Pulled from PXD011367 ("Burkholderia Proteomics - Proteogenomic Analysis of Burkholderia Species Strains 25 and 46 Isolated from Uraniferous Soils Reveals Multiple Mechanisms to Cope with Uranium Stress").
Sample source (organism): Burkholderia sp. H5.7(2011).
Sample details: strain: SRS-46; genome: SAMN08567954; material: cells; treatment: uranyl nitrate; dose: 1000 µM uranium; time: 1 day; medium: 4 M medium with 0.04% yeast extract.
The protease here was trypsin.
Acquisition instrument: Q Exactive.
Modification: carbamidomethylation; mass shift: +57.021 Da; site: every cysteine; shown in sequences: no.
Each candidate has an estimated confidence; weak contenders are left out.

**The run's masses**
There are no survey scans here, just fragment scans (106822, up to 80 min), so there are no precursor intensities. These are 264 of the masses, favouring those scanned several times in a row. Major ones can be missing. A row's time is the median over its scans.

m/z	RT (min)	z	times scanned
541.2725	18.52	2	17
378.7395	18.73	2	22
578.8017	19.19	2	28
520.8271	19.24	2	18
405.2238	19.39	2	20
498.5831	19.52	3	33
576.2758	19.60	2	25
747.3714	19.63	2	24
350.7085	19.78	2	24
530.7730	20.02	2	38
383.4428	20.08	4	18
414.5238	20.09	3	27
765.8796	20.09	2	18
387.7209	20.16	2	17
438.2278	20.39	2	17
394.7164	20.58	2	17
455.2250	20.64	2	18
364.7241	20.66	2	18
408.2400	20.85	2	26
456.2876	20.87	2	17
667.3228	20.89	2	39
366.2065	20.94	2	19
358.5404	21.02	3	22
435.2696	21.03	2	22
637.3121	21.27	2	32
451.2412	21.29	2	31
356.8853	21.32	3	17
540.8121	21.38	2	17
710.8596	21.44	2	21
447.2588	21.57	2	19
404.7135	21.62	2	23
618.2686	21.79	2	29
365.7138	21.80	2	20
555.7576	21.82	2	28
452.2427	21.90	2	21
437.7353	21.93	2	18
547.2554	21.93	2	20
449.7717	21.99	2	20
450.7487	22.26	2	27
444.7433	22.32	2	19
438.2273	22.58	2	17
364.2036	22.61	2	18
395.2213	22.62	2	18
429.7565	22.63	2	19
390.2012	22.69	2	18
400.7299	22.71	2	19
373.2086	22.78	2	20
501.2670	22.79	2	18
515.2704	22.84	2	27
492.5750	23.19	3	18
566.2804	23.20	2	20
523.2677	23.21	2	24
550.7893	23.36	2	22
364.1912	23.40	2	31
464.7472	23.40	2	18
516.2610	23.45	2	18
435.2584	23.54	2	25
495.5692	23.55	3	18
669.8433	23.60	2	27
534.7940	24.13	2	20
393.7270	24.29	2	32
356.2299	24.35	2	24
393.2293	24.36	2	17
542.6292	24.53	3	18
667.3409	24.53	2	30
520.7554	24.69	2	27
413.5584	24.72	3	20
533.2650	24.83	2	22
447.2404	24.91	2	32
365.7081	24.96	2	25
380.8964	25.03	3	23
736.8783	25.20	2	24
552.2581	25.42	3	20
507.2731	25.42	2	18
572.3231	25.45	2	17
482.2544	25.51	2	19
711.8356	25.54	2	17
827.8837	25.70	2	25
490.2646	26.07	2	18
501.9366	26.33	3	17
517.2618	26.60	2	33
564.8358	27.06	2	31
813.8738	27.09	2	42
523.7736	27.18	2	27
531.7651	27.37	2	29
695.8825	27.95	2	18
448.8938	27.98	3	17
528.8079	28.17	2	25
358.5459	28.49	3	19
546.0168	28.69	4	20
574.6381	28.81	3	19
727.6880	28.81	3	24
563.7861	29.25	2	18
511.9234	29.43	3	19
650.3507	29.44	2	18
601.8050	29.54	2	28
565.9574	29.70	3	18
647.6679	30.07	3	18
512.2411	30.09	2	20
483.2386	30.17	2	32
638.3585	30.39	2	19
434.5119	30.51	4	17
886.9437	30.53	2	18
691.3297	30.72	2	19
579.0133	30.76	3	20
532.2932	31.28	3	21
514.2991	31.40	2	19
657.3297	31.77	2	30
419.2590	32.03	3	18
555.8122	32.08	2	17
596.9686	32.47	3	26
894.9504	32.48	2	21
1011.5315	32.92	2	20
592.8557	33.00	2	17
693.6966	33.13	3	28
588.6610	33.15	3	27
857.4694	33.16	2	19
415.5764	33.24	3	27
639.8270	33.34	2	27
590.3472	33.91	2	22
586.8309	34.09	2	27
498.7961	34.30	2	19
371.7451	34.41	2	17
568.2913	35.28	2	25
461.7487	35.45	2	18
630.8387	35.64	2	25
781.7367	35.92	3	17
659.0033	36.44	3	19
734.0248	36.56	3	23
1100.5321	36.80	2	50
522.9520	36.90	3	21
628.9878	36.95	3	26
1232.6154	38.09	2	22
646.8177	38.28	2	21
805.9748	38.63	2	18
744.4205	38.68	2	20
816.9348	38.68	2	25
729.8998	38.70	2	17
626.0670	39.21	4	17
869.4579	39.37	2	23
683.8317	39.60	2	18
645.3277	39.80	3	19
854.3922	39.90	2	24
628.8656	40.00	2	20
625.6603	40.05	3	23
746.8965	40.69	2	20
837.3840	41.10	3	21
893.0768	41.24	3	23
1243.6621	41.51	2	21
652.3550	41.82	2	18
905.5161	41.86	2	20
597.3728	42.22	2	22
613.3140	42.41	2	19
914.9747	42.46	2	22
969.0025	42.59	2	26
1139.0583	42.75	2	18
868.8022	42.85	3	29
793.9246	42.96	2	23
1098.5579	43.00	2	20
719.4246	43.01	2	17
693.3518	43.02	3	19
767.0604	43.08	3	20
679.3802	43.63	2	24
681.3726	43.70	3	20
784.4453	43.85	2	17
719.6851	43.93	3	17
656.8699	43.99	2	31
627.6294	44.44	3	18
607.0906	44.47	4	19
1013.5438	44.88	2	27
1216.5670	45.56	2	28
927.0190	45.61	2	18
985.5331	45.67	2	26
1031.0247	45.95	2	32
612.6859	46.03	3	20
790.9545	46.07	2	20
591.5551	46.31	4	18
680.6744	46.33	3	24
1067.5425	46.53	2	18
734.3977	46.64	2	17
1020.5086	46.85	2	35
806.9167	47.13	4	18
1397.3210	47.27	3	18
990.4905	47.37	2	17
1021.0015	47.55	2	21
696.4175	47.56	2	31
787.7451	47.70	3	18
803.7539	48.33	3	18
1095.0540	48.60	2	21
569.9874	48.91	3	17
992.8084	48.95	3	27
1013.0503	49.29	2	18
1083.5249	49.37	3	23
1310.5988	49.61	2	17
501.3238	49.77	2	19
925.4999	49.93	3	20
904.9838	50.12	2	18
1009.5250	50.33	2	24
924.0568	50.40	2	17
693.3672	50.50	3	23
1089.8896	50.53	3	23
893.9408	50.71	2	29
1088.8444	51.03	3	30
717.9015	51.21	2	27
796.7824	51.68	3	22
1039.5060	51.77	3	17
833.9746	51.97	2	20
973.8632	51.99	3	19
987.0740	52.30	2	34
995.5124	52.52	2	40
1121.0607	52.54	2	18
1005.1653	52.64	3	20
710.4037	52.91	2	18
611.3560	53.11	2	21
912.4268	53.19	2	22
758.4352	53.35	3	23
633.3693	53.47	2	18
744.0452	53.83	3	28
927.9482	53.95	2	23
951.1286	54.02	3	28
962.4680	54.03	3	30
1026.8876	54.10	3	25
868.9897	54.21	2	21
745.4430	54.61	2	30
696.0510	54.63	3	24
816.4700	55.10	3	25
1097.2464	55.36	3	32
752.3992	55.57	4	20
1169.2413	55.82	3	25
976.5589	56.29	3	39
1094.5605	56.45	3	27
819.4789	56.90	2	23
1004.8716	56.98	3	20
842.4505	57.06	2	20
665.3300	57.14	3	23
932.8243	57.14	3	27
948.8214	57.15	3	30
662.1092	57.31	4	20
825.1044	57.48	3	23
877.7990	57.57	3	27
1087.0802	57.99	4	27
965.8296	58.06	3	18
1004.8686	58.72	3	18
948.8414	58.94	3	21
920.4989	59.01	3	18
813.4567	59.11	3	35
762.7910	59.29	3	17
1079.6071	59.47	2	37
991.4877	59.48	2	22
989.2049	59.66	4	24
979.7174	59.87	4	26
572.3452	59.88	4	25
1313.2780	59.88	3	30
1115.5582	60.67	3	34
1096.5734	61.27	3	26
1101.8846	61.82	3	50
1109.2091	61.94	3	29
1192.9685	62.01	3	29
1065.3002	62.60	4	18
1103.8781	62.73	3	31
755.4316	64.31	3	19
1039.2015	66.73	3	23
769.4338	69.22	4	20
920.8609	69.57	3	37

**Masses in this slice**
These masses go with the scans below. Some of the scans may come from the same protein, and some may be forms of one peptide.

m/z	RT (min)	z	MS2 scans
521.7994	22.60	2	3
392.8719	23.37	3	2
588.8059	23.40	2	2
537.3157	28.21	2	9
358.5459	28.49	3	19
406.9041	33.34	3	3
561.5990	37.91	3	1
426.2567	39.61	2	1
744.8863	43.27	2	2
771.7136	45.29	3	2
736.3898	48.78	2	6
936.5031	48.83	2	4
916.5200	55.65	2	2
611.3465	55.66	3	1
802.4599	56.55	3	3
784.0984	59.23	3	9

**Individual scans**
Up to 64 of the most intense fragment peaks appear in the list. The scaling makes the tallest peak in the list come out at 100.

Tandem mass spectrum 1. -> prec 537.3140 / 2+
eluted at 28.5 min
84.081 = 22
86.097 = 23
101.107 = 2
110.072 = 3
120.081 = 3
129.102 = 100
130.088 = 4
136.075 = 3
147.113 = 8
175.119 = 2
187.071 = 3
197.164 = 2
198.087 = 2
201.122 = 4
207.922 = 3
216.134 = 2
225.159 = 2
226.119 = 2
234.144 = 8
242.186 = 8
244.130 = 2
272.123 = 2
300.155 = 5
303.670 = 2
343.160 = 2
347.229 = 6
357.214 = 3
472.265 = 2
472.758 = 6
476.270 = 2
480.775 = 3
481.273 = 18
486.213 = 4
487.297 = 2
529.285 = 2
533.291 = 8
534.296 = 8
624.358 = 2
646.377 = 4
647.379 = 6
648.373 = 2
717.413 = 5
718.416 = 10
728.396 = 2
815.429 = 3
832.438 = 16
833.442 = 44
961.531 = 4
Top candidate: DLAKIADVTK
ID confidence: 80%
Peak assignments:
mz,ion
147.113,y1+
347.229,y3+
533.291,y5+
646.377,y6+
300.155,b3+
129.102,y1-H2O+
130.088,y1-NH3+
201.122,a2+
84.081,imm K-NH3
86.097,imm L/I
101.107,imm K

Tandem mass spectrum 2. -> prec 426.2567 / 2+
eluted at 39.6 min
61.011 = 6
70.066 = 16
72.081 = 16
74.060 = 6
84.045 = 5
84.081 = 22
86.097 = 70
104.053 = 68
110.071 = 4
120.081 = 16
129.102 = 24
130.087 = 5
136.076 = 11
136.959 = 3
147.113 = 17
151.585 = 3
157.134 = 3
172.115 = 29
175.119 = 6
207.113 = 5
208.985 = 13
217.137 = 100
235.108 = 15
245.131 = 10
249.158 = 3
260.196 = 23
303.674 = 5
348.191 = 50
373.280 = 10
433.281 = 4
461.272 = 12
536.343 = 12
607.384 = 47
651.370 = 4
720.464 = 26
Top candidate: MLSFLLK
ID confidence: 99%
Peak assignments:
mz,ion
147.113,y1+
260.196,y2+
373.280,y3+
607.384,y5+
720.464,y6+
245.131,b2+
129.102,y1-H2O+
130.087,y1-NH3+
217.137,a2+
207.113,int SF-CO
235.108,int SF
348.191,int LSF
461.272,int LSFL
84.081,imm K-NH3
86.097,imm L/I
104.053,imm M
120.081,imm F

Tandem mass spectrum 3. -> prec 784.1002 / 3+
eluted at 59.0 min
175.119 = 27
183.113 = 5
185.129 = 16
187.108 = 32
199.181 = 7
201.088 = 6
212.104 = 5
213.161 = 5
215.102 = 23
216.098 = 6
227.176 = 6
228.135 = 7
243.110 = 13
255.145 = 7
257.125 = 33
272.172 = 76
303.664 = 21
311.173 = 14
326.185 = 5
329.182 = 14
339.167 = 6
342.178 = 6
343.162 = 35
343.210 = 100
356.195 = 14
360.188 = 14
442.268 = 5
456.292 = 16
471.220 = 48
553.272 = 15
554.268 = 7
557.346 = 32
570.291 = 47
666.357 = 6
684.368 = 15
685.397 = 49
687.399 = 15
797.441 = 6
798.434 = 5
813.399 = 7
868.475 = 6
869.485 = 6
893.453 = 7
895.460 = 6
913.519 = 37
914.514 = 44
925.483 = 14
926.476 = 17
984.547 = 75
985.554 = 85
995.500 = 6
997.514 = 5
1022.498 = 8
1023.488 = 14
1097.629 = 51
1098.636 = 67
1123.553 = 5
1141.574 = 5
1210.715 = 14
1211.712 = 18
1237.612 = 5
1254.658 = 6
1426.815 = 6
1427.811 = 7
Top candidate: DVQQVGGQLSQIIAEVQTLAPR
ID confidence: 99%
Peak assignments:
mz,ion
175.119,y1+
272.172,y2+
343.210,y3+
456.292,y4+
557.346,y5+
685.397,y6+
913.519,y8+
984.547,y9+
1097.629,y10+
1210.715,y11+
215.102,b2+
343.162,b3+
471.220,b4+
570.291,b5+
925.483,b9+
255.145,y2-NH3+
326.185,y3-NH3+
1123.553,b11-NH3+
187.108,a2+
185.129,int IA
199.181,int II-CO
201.088,int AE
216.098,int SQ
227.176,int II
228.135,int VQ
243.110,int GGQ
257.125,int QQ
311.173,int QLS-H2O
329.182,int QLS
342.178,int QVGG
356.195,int VQQ
442.268,int LSQI
985.554,y9+ isotope
1098.636,y10+ isotope
1211.712,y11+ isotope

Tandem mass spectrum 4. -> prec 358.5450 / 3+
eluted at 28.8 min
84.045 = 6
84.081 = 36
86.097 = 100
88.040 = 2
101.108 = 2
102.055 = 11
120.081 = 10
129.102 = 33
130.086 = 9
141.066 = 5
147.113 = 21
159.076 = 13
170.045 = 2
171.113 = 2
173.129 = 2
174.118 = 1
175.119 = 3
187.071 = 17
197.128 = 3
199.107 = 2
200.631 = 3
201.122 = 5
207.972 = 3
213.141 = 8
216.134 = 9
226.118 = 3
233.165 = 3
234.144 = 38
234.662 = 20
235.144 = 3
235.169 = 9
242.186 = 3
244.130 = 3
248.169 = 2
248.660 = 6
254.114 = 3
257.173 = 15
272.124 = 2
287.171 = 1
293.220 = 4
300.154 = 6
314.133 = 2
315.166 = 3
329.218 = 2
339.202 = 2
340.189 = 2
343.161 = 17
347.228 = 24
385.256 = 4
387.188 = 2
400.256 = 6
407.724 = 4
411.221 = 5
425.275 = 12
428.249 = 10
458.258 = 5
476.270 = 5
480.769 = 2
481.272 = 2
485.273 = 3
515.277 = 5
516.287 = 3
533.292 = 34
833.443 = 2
Top candidate: DLAKIADVTK
ID confidence: 65%
Peak assignments:
mz,ion
147.113,y1+
347.228,y3+
174.118,y3++
533.292,y5+
300.154,b3+
428.249,b4+
129.102,y1-H2O+
130.086,y1-NH3+
329.218,y3-H2O+
515.277,y5-H2O+
411.221,b4-NH3+
88.040,a1+
201.122,a2+
400.256,a4+
387.188,int ADVT
84.081,imm K-NH3
86.097,imm L/I
101.108,imm K

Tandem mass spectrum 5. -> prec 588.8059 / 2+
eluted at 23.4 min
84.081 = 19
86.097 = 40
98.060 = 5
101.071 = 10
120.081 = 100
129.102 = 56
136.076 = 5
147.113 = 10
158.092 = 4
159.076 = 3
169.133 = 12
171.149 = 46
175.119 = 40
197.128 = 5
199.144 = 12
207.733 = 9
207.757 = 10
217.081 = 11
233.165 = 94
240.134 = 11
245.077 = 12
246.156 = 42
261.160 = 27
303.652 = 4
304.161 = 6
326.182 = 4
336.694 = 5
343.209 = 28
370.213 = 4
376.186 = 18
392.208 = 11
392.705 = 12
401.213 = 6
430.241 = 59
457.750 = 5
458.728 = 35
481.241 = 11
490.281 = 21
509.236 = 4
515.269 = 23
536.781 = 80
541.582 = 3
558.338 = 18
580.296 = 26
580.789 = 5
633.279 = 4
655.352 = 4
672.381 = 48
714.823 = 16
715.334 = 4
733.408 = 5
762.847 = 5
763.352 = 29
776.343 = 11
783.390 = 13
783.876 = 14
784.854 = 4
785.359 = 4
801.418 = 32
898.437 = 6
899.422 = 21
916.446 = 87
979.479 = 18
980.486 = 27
Top candidate: FLDENKSPAR
ID confidence: 99%
Peak assignments:
mz,ion
175.119,y1+
246.156,y2+
343.209,y3+
430.241,y4+
558.338,y5+
672.381,y6+
336.694,y6++
801.418,y7+
401.213,y7++
916.446,y8+
458.728,y8++
515.269,y9++
261.160,b2+
376.186,b3+
158.092,y1-NH3+
326.182,y3-NH3+
655.352,y6-NH3+
392.208,y7-H2O++
392.705,y7-NH3++
898.437,y8-H2O+
899.422,y8-NH3+
233.165,a2+
580.296,parent-NH3++
217.081,int DE-CO
245.077,int DE
84.081,imm K-NH3
86.097,imm L/I
120.081,imm F

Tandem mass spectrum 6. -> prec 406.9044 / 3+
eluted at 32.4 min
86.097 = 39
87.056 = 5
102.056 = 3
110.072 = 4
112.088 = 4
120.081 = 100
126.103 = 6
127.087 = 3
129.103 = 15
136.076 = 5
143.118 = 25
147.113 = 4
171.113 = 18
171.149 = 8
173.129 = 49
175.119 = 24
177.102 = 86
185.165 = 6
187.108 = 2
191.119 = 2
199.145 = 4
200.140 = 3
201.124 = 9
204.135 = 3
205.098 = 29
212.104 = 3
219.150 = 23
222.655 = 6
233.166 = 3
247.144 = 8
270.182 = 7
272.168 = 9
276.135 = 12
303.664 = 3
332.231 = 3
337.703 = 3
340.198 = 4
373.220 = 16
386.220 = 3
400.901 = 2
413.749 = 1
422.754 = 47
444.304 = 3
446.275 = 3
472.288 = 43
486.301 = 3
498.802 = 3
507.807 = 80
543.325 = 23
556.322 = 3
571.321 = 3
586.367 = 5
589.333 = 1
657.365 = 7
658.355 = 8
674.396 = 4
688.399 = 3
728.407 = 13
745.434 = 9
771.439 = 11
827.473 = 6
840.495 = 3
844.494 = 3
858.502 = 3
Top candidate: GFAVVATEIRR
ID confidence: 99%
Peak assignments:
mz,ion
175.119,y1+
444.304,y3+
222.655,y3++
674.396,y5+
337.703,y5++
745.434,y6+
373.220,y6++
844.494,y7+
422.754,y7++
472.288,y8++
507.807,y9++
205.098,b2+
276.135,b3+
556.322,y4-NH3+
657.365,y5-NH3+
728.407,y6-NH3+
827.473,y7-NH3+
413.749,y7-H2O++
498.802,y9-H2O++
177.102,a2+
400.901,parent-H2O+++
143.118,int AV-CO
171.113,int AV
171.149,int VV-CO
199.145,int VV
270.182,int AVV
86.097,imm L/I
102.056,imm E
112.088,imm R-NH3
120.081,imm F

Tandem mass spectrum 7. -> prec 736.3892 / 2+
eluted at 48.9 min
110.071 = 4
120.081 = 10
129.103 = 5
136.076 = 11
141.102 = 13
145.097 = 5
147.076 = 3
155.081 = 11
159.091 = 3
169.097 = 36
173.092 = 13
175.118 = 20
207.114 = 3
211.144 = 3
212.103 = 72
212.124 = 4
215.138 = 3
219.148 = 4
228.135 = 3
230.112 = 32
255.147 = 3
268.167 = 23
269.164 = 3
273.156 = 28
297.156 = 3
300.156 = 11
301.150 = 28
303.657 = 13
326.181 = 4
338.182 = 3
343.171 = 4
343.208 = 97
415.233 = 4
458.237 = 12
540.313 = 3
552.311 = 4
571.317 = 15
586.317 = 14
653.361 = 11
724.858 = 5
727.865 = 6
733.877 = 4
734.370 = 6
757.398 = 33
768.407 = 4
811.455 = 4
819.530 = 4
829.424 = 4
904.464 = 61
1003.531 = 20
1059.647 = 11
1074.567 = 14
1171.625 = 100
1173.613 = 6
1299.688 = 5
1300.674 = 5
Top candidate: ATGAPAVFWLDPAR
ID confidence: 99%
Peak assignments:
mz,ion
175.118,y1+
343.208,y3+
458.237,y4+
571.317,y5+
757.398,y6+
904.464,y7+
1003.531,y8+
1074.567,y9+
1171.625,y10+
586.317,y10++
1299.688,y12+
173.092,b2+
230.112,b3+
301.150,b4+
326.181,y3-NH3+
155.081,b2-H2O+
212.103,b3-H2O+
145.097,a2+
273.156,a4+
727.865,parent-NH3++
141.102,int AP-CO
169.097,int AP
268.167,int PAV
297.156,int GAPA
415.233,int PAVF
120.081,imm F
159.091,imm W

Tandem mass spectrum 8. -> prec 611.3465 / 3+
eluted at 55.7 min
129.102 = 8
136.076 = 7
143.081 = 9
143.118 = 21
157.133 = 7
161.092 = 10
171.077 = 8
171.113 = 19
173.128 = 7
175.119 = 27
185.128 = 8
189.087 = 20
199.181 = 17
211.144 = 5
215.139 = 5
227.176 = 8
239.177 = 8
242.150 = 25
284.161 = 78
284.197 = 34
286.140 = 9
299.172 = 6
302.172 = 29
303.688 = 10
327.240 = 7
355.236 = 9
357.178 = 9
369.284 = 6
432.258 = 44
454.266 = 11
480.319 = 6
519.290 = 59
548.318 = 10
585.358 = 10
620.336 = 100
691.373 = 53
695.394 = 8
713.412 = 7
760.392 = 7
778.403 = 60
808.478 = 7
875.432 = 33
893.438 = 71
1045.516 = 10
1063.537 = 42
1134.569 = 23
Top candidate: STLLGLLAGLDSATSGTVR
ID confidence: 99%
Peak assignments:
mz,ion
175.119,y1+
432.258,y4+
519.290,y5+
620.336,y6+
691.373,y7+
778.403,y8+
893.438,y9+
1063.537,y11+
1134.569,y12+
189.087,b2+
302.172,b3+
585.358,b6+
760.392,y8-H2O+
875.432,y9-H2O+
1045.516,y11-H2O+
171.077,b2-H2O+
284.161,b3-H2O+
454.266,b5-H2O+
808.478,b9-H2O+
161.092,a2+
143.118,int LG-CO
157.133,int LA-CO
171.113,int LG
185.128,int LA
199.181,int LL-CO
215.139,int TL
227.176,int LL
242.150,int LAG
284.197,int LLG
286.140,int GLD
355.236,int GLLA
357.178,int AGLD

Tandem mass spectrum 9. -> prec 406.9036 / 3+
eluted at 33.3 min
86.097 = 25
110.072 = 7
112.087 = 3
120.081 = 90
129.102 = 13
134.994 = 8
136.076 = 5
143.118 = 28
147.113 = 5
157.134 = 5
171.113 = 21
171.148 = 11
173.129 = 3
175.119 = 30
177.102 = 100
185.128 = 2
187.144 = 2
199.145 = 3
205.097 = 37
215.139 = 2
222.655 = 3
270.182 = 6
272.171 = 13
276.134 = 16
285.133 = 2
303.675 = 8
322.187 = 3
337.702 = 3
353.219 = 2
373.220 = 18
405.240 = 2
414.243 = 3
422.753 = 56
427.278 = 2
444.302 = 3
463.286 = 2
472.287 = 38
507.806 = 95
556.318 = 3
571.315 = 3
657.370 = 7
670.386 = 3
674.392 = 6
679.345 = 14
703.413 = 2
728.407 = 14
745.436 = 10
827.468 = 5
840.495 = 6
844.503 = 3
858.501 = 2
The same precursor as scan 6. Shared peaks include scan 6's y5+, y5++, y6+, y6++, y7+, y7++, y8++ and y9++.
Top candidate: GFAVVATEIRR
ID confidence: 99%
Peak assignments:
mz,ion
175.119,y1+
444.302,y3+
222.655,y3++
674.392,y5+
337.702,y5++
745.436,y6+
373.220,y6++
844.503,y7+
422.753,y7++
472.287,y8++
507.806,y9++
205.097,b2+
276.134,b3+
427.278,y3-NH3+
556.318,y4-NH3+
657.370,y5-NH3+
728.407,y6-NH3+
827.468,y7-NH3+
414.243,y7-NH3++
463.286,y8-H2O++
177.102,a2+
143.118,int AV-CO
171.113,int AV
171.148,int VV-CO
199.145,int VV
270.182,int AVV
86.097,imm L/I
112.087,imm R-NH3
120.081,imm F

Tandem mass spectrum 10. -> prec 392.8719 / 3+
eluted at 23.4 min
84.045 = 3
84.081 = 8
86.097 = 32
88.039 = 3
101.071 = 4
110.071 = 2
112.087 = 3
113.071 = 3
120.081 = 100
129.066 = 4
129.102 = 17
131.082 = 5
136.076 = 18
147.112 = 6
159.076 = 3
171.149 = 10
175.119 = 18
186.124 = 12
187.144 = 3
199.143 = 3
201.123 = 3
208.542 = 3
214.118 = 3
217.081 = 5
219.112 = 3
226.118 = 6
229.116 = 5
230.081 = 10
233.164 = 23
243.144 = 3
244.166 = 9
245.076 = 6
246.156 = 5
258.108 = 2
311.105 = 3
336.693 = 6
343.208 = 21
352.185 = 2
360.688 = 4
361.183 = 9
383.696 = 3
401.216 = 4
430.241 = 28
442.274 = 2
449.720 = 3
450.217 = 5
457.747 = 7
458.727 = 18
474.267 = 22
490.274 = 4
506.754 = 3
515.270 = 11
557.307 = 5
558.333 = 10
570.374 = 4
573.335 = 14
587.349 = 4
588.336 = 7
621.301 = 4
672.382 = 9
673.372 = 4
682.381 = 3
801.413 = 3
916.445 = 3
Same neutral mass as scan 5, in a different charge state and at about the same time. The peaks in common include scan 5's y5+, y6+, y6++, y7+, y7++, y8+, y8++ and y9++.
Top candidate: FLDENKSPAR
ID confidence: 99%
Peak assignments:
mz,ion
175.119,y1+
246.156,y2+
343.208,y3+
430.241,y4+
558.333,y5+
672.382,y6+
336.693,y6++
801.413,y7+
401.216,y7++
916.445,y8+
458.727,y8++
515.270,y9++
449.720,y8-H2O++
450.217,y8-NH3++
506.754,y9-NH3++
233.164,a2+
201.123,int LD-CO
217.081,int DE-CO
229.116,int LD
243.144,int NK
245.076,int DE
84.045,imm E-H2O
84.081,imm K-NH3
86.097,imm L/I
88.039,imm D
112.087,imm R-NH3
120.081,imm F

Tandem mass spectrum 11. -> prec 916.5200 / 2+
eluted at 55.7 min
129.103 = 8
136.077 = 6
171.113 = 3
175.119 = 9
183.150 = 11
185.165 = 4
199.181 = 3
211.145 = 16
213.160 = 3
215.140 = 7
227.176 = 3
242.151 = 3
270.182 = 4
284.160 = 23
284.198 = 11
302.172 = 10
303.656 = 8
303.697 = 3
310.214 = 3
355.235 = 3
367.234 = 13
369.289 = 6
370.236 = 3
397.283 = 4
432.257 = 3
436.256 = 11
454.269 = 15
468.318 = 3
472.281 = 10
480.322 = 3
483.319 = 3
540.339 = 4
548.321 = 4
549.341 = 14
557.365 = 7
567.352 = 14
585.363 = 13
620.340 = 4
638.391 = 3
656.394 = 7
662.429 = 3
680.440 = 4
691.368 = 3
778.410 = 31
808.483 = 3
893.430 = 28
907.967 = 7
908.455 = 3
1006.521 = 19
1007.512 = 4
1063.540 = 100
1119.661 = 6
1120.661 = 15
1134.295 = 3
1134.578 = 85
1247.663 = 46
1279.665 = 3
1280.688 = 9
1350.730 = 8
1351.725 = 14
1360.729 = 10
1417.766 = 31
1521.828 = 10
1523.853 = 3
Same neutral mass as scan 8, at another charge and at about the same time. The peaks in common include scan 8's y1+, y4+, y6+, y7+, y8+, y9+, y11+ and y12+.
Top candidate: STLLGLLAGLDSATSGTVR
ID confidence: 90%
Peak assignments:
mz,ion
175.119,y1+
432.257,y4+
620.340,y6+
691.368,y7+
778.410,y8+
893.430,y9+
1006.521,y10+
1063.540,y11+
1134.578,y12+
1247.663,y13+
1360.729,y14+
1417.766,y15+
302.172,b3+
472.281,b5+
585.363,b6+
284.160,b3-H2O+
454.269,b5-H2O+
567.352,b6-H2O+
680.440,b7-H2O+
808.483,b9-H2O+
557.365,a6+
171.113,int LG
199.181,int LL-CO
215.140,int TL
227.176,int LL
242.151,int LAG
284.198,int LLG
355.235,int GLLA
397.283,int LLGL

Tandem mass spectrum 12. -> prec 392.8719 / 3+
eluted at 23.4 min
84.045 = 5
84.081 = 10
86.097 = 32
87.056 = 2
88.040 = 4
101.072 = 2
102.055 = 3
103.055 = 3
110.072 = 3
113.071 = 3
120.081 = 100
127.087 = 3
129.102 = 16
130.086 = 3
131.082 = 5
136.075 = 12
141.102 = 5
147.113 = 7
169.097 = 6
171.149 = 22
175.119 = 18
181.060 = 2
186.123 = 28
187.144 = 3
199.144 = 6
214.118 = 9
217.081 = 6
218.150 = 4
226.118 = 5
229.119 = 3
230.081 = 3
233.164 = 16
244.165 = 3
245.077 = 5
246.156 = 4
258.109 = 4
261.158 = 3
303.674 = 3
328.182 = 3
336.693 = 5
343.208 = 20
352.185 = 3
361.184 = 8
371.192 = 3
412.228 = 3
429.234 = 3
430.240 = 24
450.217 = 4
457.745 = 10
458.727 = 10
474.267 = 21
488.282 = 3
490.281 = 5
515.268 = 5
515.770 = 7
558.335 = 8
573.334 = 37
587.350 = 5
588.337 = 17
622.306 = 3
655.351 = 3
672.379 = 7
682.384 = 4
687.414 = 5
The same precursor as scan 10 and at about the same time. The peaks in common include that scan's y2+, y3+, y4+, y5+, y6+, y6++, y8++ and y9++.
Top candidate: FLDENKSPAR
ID confidence: 99%
Peak assignments:
mz,ion
175.119,y1+
246.156,y2+
343.208,y3+
430.240,y4+
558.335,y5+
672.379,y6+
336.693,y6++
458.727,y8++
515.268,y9++
261.158,b2+
412.228,y4-H2O+
655.351,y6-NH3+
328.182,y6-NH3++
450.217,y8-NH3++
233.164,a2+
141.102,int PA-CO
169.097,int PA
217.081,int DE-CO
229.119,int LD
245.077,int DE
84.045,imm E-H2O
84.081,imm K-NH3
86.097,imm L/I
87.056,imm N
88.040,imm D
102.055,imm E
120.081,imm F

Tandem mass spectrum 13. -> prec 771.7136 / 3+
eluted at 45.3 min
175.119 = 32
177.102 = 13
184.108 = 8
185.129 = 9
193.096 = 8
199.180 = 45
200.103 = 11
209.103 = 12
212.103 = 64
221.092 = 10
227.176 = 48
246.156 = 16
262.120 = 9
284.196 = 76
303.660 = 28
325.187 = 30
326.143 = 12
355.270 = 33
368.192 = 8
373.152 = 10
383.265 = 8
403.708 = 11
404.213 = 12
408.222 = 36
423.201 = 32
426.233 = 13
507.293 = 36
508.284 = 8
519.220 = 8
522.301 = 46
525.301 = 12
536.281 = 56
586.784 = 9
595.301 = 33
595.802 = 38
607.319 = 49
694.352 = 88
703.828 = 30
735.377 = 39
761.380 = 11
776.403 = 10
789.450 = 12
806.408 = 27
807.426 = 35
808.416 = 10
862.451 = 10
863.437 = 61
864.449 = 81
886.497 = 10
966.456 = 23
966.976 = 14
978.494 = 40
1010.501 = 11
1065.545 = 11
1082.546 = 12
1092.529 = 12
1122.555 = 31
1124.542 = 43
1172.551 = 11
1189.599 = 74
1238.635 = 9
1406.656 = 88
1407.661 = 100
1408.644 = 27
Top candidate: HADVLAQAGFNPNNGIGDLYAR
ID confidence: 99%
Peak assignments:
mz,ion
175.119,y1+
246.156,y2+
522.301,y4+
694.352,y6+
807.426,y7+
864.449,y8+
978.494,y9+
1092.529,y10+
1189.599,y11+
595.301,y11++
209.103,b2+
423.201,b4+
212.103,b4++
536.281,b5+
607.319,b6+
735.377,b7+
368.192,b7++
806.408,b8+
403.708,b8++
863.437,b9+
1010.501,b10+
1124.542,b11+
1172.551,y11-NH3+
586.784,y11-NH3++
508.284,a5+
185.129,int LA
200.103,int AQ
262.120,int FN
284.196,int VLA
326.143,int NPN
595.802,y11++ isotope

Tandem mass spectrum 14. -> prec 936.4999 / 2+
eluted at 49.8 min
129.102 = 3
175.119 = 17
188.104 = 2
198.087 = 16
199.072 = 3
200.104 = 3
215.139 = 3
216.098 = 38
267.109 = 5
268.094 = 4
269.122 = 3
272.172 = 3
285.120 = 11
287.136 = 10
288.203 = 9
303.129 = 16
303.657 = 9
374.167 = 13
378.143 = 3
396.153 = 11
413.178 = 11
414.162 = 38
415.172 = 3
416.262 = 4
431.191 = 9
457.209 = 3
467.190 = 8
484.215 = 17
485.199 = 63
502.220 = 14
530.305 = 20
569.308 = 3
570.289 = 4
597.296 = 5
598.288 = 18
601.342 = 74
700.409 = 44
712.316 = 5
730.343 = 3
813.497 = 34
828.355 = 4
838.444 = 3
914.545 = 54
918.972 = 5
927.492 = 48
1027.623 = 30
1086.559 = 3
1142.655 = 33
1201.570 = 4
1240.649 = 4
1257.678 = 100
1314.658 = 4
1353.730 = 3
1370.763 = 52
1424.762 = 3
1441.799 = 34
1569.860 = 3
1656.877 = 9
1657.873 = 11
Top candidate: QSSQAIDDLTLVANQLR
ID confidence: 99%
Peak assignments:
mz,ion
175.119,y1+
288.203,y2+
416.262,y3+
530.305,y4+
601.342,y5+
700.409,y6+
813.497,y7+
914.545,y8+
1027.623,y9+
1142.655,y10+
1257.678,y11+
1370.763,y12+
1441.799,y13+
1569.860,y14+
1656.877,y15+
216.098,b2+
303.129,b3+
431.191,b4+
502.220,b5+
730.343,b7+
1240.649,y11-NH3+
1353.730,y12-NH3+
1424.762,y13-NH3+
198.087,b2-H2O+
199.072,b2-NH3+
285.120,b3-H2O+
413.178,b4-H2O+
414.162,b4-NH3+
484.215,b5-H2O+
485.199,b5-NH3+
597.296,b6-H2O+
598.288,b6-NH3+
188.104,a2+
927.492,parent-H2O++
200.104,int QA
215.139,int LT
269.122,int SQA-H2O
287.136,int SQA
374.167,int SSQA
1657.873,y15+ isotope

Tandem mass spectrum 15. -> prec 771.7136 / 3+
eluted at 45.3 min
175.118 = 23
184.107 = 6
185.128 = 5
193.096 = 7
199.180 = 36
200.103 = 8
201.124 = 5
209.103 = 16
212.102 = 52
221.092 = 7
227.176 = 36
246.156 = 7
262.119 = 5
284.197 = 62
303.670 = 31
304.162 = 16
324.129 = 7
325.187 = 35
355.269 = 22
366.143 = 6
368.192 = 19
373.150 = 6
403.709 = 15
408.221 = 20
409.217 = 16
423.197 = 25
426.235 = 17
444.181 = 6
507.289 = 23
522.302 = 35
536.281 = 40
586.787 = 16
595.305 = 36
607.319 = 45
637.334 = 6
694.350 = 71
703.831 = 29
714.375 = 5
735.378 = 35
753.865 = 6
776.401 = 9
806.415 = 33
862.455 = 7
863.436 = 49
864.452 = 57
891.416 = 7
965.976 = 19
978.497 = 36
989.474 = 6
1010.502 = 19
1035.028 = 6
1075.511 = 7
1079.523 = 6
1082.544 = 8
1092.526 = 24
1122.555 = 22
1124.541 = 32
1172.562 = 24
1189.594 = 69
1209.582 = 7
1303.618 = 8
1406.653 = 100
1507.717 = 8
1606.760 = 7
The same precursor as scan 13 and at about the same time. Shared peaks include scan 13's y1+, y2+, y4+, y6+, y8+, y9+, y11+ and y11++.
Top candidate: HADVLAQAGFNPNNGIGDLYAR
ID confidence: 99%
Peak assignments:
mz,ion
175.118,y1+
246.156,y2+
409.217,y3+
522.302,y4+
637.334,y5+
694.350,y6+
864.452,y8+
978.497,y9+
1189.594,y11+
595.305,y11++
1507.717,y14+
209.103,b2+
324.129,b3+
423.197,b4+
212.102,b4++
536.281,b5+
607.319,b6+
304.162,b6++
735.378,b7+
368.192,b7++
806.415,b8+
403.709,b8++
863.436,b9+
1010.502,b10+
1124.541,b11+
1075.511,y10-NH3+
1172.562,y11-NH3+
586.787,y11-NH3++
185.128,int LA
200.103,int AQ
262.119,int FN
284.197,int VLA

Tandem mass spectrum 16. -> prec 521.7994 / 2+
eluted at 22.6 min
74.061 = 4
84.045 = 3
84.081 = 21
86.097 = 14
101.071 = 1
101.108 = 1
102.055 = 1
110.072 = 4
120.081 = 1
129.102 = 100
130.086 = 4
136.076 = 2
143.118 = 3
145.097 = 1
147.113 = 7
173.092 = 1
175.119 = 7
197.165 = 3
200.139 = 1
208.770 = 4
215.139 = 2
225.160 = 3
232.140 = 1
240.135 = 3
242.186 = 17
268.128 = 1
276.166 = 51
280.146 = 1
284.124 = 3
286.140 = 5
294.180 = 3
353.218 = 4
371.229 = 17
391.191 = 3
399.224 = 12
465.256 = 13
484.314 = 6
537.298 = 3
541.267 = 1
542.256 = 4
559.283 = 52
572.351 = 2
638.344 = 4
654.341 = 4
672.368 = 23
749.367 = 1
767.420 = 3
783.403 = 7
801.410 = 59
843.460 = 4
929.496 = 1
Top candidate: no reliable match

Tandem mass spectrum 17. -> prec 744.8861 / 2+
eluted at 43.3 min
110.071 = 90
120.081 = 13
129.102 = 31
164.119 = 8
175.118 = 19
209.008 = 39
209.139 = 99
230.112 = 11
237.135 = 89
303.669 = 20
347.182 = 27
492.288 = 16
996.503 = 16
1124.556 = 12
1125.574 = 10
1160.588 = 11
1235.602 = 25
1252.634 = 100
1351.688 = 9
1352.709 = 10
Top candidate: HVQQFVEEGFLR
ID confidence: 99%
Peak assignments:
mz,ion
175.118,y1+
492.288,y4+
996.503,y8+
1124.556,y9+
1252.634,y10+
1351.688,y11+
237.135,b2+
1235.602,y10-NH3+
347.182,b3-H2O+
209.139,a2+
110.071,imm H
120.081,imm F

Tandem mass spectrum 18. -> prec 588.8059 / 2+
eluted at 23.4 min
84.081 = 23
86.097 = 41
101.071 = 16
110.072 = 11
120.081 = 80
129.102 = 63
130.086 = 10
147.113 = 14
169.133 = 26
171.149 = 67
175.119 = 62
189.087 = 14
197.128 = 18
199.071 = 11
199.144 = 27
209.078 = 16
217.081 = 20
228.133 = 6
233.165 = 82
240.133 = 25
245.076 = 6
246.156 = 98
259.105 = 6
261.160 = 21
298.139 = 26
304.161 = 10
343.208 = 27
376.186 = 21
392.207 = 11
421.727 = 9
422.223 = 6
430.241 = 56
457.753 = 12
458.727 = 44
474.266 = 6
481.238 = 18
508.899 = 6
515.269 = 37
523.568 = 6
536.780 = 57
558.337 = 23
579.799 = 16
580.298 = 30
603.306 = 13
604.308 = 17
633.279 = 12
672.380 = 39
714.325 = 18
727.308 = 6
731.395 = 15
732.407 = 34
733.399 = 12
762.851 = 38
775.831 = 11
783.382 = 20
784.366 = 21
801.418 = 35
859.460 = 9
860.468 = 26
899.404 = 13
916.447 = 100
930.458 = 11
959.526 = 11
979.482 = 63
Same precursor as scan 5 and at about the same time. Shared peaks include that scan's y3+, y4+, y5+, y6+, y7+, y8+, y8++ and y9++.
Top candidate: FLDENKSPAR
ID confidence: 99%
Peak assignments:
mz,ion
175.119,y1+
246.156,y2+
343.208,y3+
430.241,y4+
558.337,y5+
672.380,y6+
801.418,y7+
916.447,y8+
458.727,y8++
515.269,y9++
261.160,b2+
376.186,b3+
392.207,y7-H2O++
233.165,a2+
579.799,parent-H2O++
217.081,int DE-CO
245.076,int DE
84.081,imm K-NH3
86.097,imm L/I
120.081,imm F

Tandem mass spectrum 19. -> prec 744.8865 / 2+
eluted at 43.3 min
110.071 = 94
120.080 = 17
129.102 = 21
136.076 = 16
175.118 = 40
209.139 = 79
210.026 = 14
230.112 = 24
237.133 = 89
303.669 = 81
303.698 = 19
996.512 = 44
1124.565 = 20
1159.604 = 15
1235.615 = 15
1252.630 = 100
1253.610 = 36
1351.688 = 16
The same precursor as scan 17 and at about the same time. The peaks in common include that scan's b2+, y1+, y8+, y9+, y10+ and y11+.
Top candidate: HVQQFVEEGFLR
ID confidence: 90%
Peak assignments:
mz,ion
175.118,y1+
996.512,y8+
1124.565,y9+
1252.630,y10+
1351.688,y11+
237.133,b2+
1235.615,y10-NH3+
209.139,a2+
110.071,imm H
120.080,imm F

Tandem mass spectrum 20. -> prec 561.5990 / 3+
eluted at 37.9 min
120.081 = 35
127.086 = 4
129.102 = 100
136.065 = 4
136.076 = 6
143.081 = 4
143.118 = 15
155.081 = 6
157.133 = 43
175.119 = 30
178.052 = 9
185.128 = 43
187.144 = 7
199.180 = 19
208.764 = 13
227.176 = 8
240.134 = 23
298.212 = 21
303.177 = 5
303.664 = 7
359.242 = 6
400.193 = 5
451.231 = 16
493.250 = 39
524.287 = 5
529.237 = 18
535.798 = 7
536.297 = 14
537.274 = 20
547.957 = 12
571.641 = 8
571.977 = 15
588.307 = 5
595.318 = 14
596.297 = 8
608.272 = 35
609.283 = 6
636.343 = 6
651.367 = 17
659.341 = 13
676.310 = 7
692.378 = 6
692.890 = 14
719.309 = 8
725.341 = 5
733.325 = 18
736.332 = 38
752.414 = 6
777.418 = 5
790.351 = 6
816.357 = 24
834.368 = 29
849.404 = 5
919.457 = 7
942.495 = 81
Top candidate: RQDEFGTLQDGFNR
ID confidence: 99%
Peak assignments:
mz,ion
175.119,y1+
493.250,y4+
608.272,y5+
736.332,y6+
400.193,b3+
529.237,b4+
676.310,b5+
733.325,b6+
834.368,b7+
719.309,y6-NH3+
816.357,b7-H2O+
120.081,imm F
Likely also present: ALIIAEKPSVANDIAR (3+), giving b2+ 185.128, b3+ 298.212, y3+ 359.242, y5+ 588.307, y6+ 659.341, y9+ 942.495

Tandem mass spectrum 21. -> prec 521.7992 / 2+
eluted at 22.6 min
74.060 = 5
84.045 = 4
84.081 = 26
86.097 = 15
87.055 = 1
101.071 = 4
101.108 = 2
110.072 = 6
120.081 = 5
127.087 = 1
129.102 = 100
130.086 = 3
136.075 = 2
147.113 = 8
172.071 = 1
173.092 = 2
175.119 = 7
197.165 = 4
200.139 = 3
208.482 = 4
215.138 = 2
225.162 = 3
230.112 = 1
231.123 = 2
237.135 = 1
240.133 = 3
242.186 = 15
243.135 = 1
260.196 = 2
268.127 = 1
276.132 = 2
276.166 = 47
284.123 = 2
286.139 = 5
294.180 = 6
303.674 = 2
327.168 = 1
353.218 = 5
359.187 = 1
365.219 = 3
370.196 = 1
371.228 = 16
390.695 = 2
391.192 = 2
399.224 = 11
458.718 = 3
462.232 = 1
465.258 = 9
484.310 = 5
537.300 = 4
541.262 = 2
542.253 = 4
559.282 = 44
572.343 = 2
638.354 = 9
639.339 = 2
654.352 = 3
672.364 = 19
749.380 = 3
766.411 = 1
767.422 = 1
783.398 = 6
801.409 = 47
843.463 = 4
Top candidate: no confident match

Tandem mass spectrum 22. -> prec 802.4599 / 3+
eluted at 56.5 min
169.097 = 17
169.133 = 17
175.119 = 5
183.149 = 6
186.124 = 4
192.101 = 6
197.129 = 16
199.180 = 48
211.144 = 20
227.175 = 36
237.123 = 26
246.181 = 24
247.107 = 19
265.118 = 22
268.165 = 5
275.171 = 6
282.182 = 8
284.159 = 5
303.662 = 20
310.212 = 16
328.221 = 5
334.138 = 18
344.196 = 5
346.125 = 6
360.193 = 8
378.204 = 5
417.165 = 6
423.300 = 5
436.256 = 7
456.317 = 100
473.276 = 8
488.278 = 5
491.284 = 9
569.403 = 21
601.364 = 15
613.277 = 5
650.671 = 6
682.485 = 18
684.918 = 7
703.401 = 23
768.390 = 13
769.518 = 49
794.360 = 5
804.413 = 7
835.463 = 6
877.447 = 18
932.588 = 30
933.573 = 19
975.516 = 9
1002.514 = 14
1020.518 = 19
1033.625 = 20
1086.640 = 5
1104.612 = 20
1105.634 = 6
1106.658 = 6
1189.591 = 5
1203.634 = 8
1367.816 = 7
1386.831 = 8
Top candidate: IIYTLTDEAPALATYSLLPIVK
ID confidence: 90%
Peak assignments:
mz,ion
246.181,y2+
456.317,y4+
569.403,y5+
682.485,y6+
769.518,y7+
932.588,y8+
1033.625,y9+
227.175,b2+
491.284,b4+
1020.518,b9+
1367.816,y13-H2O+
684.918,y13-NH3++
473.276,b4-H2O+
1002.514,b9-H2O+
199.180,a2+
169.097,int AP
183.149,int LP-CO
211.144,int LP
237.123,int YT-CO
247.107,int YT-H2O
265.118,int YT
282.182,int PAL
310.212,int PIV
346.125,int TDE
360.193,int IYT-H2O
378.204,int IYT

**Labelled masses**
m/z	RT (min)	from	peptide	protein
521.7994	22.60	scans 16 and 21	no label	-
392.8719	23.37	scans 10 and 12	FLDENKSPAR	Isocitrate dehydrogenase [NADP] (A0A1R1JEN1)
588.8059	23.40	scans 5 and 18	FLDENKSPAR	Isocitrate dehydrogenase [NADP] (A0A1R1JEN1)
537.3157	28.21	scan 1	DLAKIADVTK (uncertain)	Chemotaxis protein (A0A107J6S3), if the peptide is right
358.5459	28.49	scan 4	DLAKIADVTK (uncertain)	Chemotaxis protein (A0A107J6S3), if the peptide is right
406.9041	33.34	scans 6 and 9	GFAVVATEIRR	Chemotaxis protein (A0A107J6S3)
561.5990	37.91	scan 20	RQDEFGTLQDGFNR	a variant or close relative of Chemotaxis protein (A0A107J6S3)
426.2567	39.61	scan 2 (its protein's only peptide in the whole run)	MLSFLLK	ClcB-like voltage-gated chloride channel protein (A0A8I1AQ19) (rests on one peptide)
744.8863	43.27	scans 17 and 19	HVQQFVEEGFLR	Isocitrate dehydrogenase [NADP] (A0A1R1JEN1)
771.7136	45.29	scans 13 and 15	HADVLAQAGFNPNNGIGDLYAR	a variant or close relative of Isocitrate dehydrogenase [NADP] (A0A1R1JEN1)
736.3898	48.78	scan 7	ATGAPAVFWLDPAR	Isocitrate dehydrogenase [NADP] (A0A1R1JEN1)
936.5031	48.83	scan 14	QSSQAIDDLTLVANQLR	Chemotaxis protein (A0A107J6S3)
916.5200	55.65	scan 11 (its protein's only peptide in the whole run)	STLLGLLAGLDSATSGTVR	ABC transporter ATP-binding protein (A0AAX2RRH2) (rests on one peptide)
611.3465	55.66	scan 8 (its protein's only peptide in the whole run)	STLLGLLAGLDSATSGTVR	ABC transporter ATP-binding protein (A0AAX2RRH2) (rests on one peptide)
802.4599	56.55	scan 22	IIYTLTDEAPALATYSLLPIVK	Isocitrate dehydrogenase [NADP] (A0A1R1JEN1)
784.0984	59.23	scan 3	DVQQVGGQLSQIIAEVQTLAPR	Chemotaxis protein (A0A107J6S3)

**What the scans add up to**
- Scans 3, 6, 9, 14 and 20: 4 peptides of Chemotaxis protein (WM16_07065, A0A107J6S3, Burkholderia ubonensis) or of its close relatives. Scans 1 and 4 may belong here too.
- Scans 5, 7, 10, 12, 13, 15, 17, 18, 19 and 22: 5 peptides of Isocitrate dehydrogenase [NADP] (BW685_07215, A0A1R1JEN1, Burkholderia ubonensis) or of its close relatives.